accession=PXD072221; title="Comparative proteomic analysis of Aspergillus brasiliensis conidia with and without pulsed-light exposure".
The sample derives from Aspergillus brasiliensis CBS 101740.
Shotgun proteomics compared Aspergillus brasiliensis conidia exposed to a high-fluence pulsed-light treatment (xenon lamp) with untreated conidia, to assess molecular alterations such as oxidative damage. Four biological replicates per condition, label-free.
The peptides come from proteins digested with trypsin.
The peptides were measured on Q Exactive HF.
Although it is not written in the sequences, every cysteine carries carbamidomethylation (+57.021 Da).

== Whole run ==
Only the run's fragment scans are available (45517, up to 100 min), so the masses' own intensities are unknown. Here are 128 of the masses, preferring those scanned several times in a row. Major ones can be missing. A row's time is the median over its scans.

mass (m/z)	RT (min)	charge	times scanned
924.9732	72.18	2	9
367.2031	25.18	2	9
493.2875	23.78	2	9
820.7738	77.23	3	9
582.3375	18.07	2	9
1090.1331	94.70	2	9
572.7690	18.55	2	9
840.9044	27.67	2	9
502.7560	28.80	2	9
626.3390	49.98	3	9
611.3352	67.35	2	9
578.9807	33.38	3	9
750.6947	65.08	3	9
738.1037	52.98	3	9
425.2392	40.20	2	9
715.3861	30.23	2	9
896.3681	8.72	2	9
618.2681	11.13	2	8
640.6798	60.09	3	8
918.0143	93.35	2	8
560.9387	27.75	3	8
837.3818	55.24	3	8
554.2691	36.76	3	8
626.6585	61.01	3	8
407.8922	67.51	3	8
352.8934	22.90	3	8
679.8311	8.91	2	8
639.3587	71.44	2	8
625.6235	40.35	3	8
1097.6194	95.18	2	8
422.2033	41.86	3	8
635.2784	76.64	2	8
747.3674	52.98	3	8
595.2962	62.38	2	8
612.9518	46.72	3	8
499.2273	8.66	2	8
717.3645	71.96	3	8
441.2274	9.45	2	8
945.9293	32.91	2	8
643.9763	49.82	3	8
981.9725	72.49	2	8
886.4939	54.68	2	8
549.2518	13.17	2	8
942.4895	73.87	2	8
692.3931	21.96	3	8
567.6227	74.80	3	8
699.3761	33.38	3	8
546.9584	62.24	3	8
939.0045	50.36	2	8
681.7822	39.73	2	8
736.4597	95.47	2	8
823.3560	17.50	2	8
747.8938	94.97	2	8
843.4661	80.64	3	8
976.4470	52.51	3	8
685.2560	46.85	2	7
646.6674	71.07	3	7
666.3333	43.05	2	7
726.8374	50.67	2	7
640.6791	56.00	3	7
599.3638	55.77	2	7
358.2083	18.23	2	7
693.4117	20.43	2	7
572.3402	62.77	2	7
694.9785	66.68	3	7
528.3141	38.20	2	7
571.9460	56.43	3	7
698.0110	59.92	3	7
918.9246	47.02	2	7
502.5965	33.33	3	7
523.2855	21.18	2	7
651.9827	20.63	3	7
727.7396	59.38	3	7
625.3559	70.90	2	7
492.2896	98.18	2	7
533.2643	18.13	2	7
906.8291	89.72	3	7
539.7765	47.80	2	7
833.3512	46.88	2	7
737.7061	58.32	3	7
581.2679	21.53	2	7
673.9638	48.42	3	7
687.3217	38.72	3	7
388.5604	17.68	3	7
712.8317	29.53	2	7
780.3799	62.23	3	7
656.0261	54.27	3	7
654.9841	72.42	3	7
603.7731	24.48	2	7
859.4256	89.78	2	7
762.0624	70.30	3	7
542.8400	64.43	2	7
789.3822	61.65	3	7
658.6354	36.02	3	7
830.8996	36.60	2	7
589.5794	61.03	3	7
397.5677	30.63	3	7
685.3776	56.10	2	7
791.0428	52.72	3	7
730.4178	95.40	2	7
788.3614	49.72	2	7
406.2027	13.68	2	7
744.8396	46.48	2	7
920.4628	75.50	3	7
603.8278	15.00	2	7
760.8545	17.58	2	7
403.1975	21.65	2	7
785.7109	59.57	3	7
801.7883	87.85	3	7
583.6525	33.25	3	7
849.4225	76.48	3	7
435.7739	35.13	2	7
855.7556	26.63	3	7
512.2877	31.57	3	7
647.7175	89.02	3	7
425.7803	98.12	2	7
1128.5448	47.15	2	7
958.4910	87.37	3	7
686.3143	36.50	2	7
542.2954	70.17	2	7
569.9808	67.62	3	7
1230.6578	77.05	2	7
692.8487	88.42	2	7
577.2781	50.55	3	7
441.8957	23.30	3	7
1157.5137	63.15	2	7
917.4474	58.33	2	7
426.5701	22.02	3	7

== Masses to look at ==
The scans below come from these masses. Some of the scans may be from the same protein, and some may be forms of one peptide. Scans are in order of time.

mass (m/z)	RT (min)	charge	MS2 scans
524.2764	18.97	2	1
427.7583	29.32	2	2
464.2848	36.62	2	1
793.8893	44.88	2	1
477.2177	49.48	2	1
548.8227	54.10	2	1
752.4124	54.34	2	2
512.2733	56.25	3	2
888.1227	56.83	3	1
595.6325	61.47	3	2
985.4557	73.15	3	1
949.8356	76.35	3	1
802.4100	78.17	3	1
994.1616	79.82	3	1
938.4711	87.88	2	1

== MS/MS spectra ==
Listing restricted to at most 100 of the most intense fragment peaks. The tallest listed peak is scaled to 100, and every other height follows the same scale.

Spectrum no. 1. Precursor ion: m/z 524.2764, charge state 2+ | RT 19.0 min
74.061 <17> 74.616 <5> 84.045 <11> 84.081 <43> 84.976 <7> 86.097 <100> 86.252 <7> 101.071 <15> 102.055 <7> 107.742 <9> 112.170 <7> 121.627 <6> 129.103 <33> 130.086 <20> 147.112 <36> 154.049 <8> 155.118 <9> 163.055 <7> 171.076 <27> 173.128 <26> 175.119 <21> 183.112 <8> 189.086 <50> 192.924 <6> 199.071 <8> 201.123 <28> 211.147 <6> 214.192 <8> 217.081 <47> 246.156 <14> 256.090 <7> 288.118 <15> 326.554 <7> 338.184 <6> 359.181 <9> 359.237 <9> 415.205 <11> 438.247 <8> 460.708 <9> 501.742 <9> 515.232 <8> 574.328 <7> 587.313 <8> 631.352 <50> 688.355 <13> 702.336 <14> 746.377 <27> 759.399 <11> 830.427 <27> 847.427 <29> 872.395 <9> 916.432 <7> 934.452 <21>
Potential peptides:
1. LSTDGSQLAR - very high, 99%
Peaks accounted for: 175.119 y1, 246.156 y2, 359.237 y3, 574.328 y5, 631.352 y6, 746.377 y7, 847.427 y8, 934.452 y9, 201.123 b2, 183.112 b2-H2O, 173.128 a2, 74.061 imm T, 84.045 imm Q-NH3, 86.097 imm L/I, 101.071 imm Q

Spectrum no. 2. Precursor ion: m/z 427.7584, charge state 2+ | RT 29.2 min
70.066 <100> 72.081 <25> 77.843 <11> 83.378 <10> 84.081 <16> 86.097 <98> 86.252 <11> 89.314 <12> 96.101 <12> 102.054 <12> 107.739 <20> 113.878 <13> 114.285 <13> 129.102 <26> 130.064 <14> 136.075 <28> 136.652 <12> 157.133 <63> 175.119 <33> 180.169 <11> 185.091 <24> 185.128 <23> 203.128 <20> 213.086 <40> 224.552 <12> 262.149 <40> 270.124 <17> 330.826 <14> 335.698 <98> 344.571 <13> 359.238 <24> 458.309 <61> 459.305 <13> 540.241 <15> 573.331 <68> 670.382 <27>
Potential peptides:
1. LAPDVIAR - very high, 98%
Peaks accounted for: 175.119 y1, 359.238 y3, 458.309 y4, 573.331 y5, 670.382 y6, 335.698 y6++, 185.128 b2, 157.133 a2, 185.091 internal PD-CO, 213.086 internal PD, 70.066 imm P, 72.081 imm V, 86.097 imm L/I

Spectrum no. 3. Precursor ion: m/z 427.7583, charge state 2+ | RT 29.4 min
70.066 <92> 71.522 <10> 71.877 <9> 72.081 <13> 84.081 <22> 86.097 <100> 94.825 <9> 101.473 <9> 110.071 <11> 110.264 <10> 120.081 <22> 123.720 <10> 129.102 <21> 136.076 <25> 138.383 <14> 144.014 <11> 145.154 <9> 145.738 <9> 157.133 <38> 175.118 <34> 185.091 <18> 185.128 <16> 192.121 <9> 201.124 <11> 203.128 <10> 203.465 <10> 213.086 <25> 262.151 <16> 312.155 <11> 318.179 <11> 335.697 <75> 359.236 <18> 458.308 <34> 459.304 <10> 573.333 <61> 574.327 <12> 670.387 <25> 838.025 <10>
The same precursor as scan 2 and at about the same time. Shared peaks include scan 2's b2, y1, y3, y4, y5, y6 and y6++.
Potential peptides:
1. LAPDVIAR - very high, 99%
Peaks accounted for: 175.118 y1, 359.236 y3, 458.308 y4, 573.333 y5, 670.387 y6, 335.697 y6++, 185.128 b2, 157.133 a2, 185.091 internal PD-CO, 213.086 internal PD, 312.155 internal PDV, 70.066 imm P, 72.081 imm V, 86.097 imm L/I

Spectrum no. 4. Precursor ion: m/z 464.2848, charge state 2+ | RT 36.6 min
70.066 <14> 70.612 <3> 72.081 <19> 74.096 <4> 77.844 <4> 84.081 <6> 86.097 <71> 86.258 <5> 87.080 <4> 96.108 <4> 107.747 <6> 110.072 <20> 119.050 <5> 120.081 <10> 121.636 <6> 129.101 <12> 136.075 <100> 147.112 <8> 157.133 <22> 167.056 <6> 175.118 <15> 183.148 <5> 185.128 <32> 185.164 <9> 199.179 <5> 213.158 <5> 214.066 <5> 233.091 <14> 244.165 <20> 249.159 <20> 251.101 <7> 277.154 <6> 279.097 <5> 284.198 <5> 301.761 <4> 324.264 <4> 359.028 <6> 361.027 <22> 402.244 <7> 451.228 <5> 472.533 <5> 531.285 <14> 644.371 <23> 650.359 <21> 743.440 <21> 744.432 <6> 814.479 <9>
Potential peptides:
1. IAVLEQVR - very high, 99%
Peaks accounted for: 175.118 y1, 402.244 y3, 531.285 y4, 644.371 y5, 743.440 y6, 814.479 y7, 185.128 b2, 284.198 b3, 157.133 a2, 72.081 imm V, 86.097 imm L/I

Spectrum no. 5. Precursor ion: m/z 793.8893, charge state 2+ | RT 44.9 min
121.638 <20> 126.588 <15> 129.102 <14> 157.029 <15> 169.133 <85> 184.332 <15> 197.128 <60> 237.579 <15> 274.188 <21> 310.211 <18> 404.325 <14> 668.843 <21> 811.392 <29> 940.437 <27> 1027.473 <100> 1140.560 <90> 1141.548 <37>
Potential peptides:
1. YSPVLSESYGTEVR - high, 90%
Peaks accounted for: 274.188 y2, 811.392 y7, 940.437 y8, 1027.473 y9, 1140.560 y10, 668.843 y12++, 169.133 internal PV-CO, 197.128 internal PV, 310.211 internal PVL

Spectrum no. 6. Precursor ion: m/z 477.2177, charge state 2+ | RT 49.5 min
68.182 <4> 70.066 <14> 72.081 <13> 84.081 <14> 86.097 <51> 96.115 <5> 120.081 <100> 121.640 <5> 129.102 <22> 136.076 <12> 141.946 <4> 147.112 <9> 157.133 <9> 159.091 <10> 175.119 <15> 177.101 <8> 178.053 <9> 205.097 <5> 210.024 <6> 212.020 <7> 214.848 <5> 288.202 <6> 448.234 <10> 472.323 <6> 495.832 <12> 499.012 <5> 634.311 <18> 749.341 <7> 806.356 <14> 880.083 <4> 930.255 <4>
Potential peptides:
1. FGDWCIR - very high, 99%
Peaks accounted for: 175.119 y1, 288.202 y2, 448.234 y3, 634.311 y4, 749.341 y5, 806.356 y6, 205.097 b2, 177.101 a2, 86.097 imm L/I, 120.081 imm F, 159.091 imm W

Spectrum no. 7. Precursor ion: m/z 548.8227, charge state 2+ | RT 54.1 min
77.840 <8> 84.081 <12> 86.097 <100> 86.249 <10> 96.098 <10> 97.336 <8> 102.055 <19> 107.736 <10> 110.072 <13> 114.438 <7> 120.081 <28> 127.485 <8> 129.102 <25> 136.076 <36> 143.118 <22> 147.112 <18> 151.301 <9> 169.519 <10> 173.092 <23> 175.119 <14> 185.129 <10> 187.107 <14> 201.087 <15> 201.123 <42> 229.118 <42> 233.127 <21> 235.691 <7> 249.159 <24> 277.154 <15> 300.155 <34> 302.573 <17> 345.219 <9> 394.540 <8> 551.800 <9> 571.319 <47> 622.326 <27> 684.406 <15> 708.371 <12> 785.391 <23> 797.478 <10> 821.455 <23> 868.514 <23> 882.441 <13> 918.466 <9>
Potential peptides:
1. VEALLPEGLR - very high, 99%
Peaks accounted for: 175.119 y1, 345.219 y3, 571.319 y5, 684.406 y6, 797.478 y7, 868.514 y8, 229.118 b2, 300.155 b3, 277.154 y5-H2O++, 201.123 a2, 173.092 internal EA-CO, 185.129 internal AL, 201.087 internal EA, 86.097 imm L/I, 102.055 imm E

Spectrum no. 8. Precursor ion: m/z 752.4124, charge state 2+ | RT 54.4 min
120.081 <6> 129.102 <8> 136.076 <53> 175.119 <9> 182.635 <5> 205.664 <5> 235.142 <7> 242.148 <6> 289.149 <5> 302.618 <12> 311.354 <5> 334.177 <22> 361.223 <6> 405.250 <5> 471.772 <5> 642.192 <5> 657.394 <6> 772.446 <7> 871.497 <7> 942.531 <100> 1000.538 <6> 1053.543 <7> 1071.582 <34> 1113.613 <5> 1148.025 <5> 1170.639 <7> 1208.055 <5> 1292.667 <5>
Potential peptides:
1. LGYVEPSTAVQALR - high, 90%
Peaks accounted for: 175.119 y1, 657.394 y6, 942.531 y9, 471.772 y9++, 1071.582 y10, 1170.639 y11, 334.177 b3, 136.076 imm Y

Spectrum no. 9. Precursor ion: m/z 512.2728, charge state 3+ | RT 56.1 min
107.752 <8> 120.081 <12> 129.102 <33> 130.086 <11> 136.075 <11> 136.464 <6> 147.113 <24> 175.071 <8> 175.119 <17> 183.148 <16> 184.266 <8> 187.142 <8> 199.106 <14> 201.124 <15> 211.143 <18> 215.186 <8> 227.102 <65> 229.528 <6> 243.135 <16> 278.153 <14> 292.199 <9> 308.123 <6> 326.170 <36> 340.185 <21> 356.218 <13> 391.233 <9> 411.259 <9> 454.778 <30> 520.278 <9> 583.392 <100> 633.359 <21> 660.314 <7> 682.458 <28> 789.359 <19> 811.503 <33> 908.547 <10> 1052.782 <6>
Potential peptides:
1. SSIKEDEILEIMK - very high, 99%
Peaks accounted for: 147.113 y1, 278.153 y2, 391.233 y3, 520.278 y4, 633.359 y5, 175.071 b2, 660.314 b6, 789.359 b7, 129.102 y1-H2O, 130.086 y1-NH3
Looks chimeric with: LPEVPIVVR, 2+, precursor 511.32. Ions: 175.119 y1, 211.143 b2, 340.185 b3, 583.392 y5, 682.458 y6, 811.503 y7, 908.547 y8

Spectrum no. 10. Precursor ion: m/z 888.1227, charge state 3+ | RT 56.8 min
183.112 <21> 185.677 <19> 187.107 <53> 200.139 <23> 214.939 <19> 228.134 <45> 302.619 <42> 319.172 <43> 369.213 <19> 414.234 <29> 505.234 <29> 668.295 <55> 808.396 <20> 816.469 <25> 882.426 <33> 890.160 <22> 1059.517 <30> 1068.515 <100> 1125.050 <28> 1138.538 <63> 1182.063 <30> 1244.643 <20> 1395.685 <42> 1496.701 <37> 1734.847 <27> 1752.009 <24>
Potential peptides:
1. SVLNLGGSTVTHTSGLGAQTLYADSGR - high, 90%
Peaks accounted for: 319.172 y3, 505.234 y5, 668.295 y6, 882.426 y8, 1138.538 y11, 1395.685 y14, 1734.847 y17, 1068.515 y22++, 1125.050 y23++, 1182.063 y24++, 187.107 b2, 414.234 b4, 808.396 y16-H2O++, 1059.517 y22-H2O++, 200.139 internal LN-CO, 228.134 internal LN

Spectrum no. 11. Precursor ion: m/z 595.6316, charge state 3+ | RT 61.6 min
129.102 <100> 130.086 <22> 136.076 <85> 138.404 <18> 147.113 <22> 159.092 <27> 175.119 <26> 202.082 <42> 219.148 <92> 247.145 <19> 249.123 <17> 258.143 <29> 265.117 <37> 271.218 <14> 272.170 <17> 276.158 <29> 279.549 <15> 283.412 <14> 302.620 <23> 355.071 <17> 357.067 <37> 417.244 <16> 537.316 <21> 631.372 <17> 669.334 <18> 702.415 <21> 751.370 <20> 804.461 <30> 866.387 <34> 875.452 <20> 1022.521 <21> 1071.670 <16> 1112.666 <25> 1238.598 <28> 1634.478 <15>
Potential peptides:
1. FVSNVDTFGWLKDEK - very high, 99%
Peaks accounted for: 147.113 y1, 276.158 y2, 875.452 y7, 1022.521 y8, 1238.598 y10, 669.334 y11++, 247.145 b2, 129.102 y1-H2O, 130.086 y1-NH3, 258.143 y2-H2O, 219.148 a2, 159.092 imm W

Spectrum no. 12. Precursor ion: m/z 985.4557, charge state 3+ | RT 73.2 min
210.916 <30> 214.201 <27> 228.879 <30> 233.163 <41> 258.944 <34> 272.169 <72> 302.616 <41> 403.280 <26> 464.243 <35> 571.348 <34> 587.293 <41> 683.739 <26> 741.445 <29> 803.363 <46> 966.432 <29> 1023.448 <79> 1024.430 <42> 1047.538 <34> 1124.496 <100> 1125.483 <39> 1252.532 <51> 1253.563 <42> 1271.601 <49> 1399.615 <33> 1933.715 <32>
Potential peptides:
1. KLTDIGLGDDQDPDAFQTGYSEWEPR isolated at M+1 - high, 90%
Peaks accounted for: 272.169 y2, 587.293 y4, 803.363 y6, 966.432 y7, 1023.448 y8, 1124.496 y9, 1252.532 y10, 1399.615 y11, 571.348 b5, 741.445 b7, 1271.601 b12

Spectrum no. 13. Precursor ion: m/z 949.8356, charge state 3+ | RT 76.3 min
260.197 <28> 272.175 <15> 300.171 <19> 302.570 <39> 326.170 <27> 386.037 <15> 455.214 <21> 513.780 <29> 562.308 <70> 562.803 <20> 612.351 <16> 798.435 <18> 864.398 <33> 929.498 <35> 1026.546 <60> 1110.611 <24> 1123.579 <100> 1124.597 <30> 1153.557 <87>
Potential peptides:
1. LWQALGVDKVEGLADEPPPLTNEDIK - high, 90%
Peaks accounted for: 260.197 y2, 929.498 y8, 1026.546 y9, 513.780 y9++, 1123.579 y10, 562.308 y10++, 300.171 b2, 612.351 b5, 1110.611 b10, 798.435 b15++, 272.175 a2

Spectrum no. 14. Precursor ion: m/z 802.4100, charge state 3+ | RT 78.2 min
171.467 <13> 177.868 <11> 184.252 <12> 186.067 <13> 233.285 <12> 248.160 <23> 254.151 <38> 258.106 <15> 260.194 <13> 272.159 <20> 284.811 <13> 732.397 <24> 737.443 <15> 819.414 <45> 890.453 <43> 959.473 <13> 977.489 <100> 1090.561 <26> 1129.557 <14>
Potential peptides:
1. GTIAEGLLDESTGAISASDQQLTK - high, 90%
Peaks accounted for: 248.160 y2, 732.397 y6, 819.414 y7, 890.453 y8, 977.489 y9, 1090.561 y10, 272.159 b3, 959.473 y9-H2O, 254.151 b3-H2O, 258.106 internal AEG

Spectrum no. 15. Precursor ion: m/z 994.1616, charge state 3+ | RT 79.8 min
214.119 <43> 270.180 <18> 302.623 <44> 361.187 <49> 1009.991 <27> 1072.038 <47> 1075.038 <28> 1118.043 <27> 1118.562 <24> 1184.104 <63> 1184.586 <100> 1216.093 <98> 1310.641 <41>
Potential peptides:
1. NVFSTPVSEPSDLLLVESLDTM(+15.99)REER isolated at M+1 - low, 60%
Peaks accounted for: 1009.991 y17++, 1118.043 y19++, 1216.093 y21++, 214.119 b2, 361.187 b3, 1184.104 y21-CH4SO++

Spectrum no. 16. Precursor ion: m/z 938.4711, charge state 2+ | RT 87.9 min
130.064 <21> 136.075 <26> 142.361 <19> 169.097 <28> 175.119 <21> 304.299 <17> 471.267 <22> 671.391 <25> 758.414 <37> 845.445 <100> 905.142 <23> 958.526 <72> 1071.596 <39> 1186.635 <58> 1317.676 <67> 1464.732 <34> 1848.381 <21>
Potential peptides:
1. WGPAFMDLLSSLSPAAGR - very high, 99%
Peaks accounted for: 175.119 y1, 471.267 y5, 671.391 y7, 758.414 y8, 845.445 y9, 958.526 y10, 1071.596 y11, 1186.635 y12, 1317.676 y13, 1464.732 y14, 169.097 internal PA

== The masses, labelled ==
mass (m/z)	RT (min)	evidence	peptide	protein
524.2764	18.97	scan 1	LSTDGSQLAR	Sulfite reductase [NADPH] subunit beta (A0A1L9U588)
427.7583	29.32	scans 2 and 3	LAPDVIAR	Sulfite reductase [NADPH] subunit beta (A0A1L9U588)
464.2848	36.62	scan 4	IAVLEQVR	Sulfite reductase [NADPH] subunit beta (A0A1L9U588)
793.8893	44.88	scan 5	YSPVLSESYGTEVR	Sulfite reductase [NADPH] subunit beta (A0A1L9U588)
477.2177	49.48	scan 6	FGDWCIR	Sulfite reductase [NADPH] subunit beta (A0A1L9U588)
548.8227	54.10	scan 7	VEALLPEGLR	Sulfite reductase [NADPH] subunit beta (A0A1L9U588)
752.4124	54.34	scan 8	LGYVEPSTAVQALR	Sulfite reductase [NADPH] subunit beta (A0A1L9U588)
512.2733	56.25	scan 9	SSIKEDEILEIMK	Sulfite reductase [NADPH] subunit beta (A0A1L9U588)
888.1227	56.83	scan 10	SVLNLGGSTVTHTSGLGAQTLYADSGR	Sulfite reductase [NADPH] subunit beta (A0A1L9U588)
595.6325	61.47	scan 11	FVSNVDTFGWLKDEK	Sulfite reductase [NADPH] subunit beta (A0A1L9U588)
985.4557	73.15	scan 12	KLTDIGLGDDQDPDAFQTGYSEWEPR isolated at M+1	Sulfite reductase [NADPH] subunit beta (A0A1L9U588)
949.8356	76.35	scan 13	LWQALGVDKVEGLADEPPPLTNEDIK	Sulfite reductase [NADPH] subunit beta (A0A1L9U588)
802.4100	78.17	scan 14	GTIAEGLLDESTGAISASDQQLTK	Sulfite reductase [NADPH] subunit beta (A0A1L9U588)
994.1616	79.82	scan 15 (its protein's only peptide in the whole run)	NVFSTPVSEPSDLLLVESLDTM(+15.99)REER isolated at M+1 (uncertain)	Nuclear pore complex protein An-Nup82 (A0A1L9U768), if the peptide is right (rests on one peptide)
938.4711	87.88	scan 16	WGPAFMDLLSSLSPAAGR	Sulfite reductase [NADPH] subunit beta (A0A1L9U588)

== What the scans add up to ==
- Scans 1, 2, 3, 4, 5, 6, 7, 8, 9, 10, 11, 12, 13, 14 and 16: 14 peptides of Sulfite reductase [NADPH] subunit beta (ASPBRDRAFT_78793, A0A1L9U588). These scans cover residues 184-210, 368-375, 380-397, 407-420, 546-563, 746-759, 904-955, 963-986, 1264-1273, 1282-1296, 1464-1476 and 1496-1502 of its 1527 residues.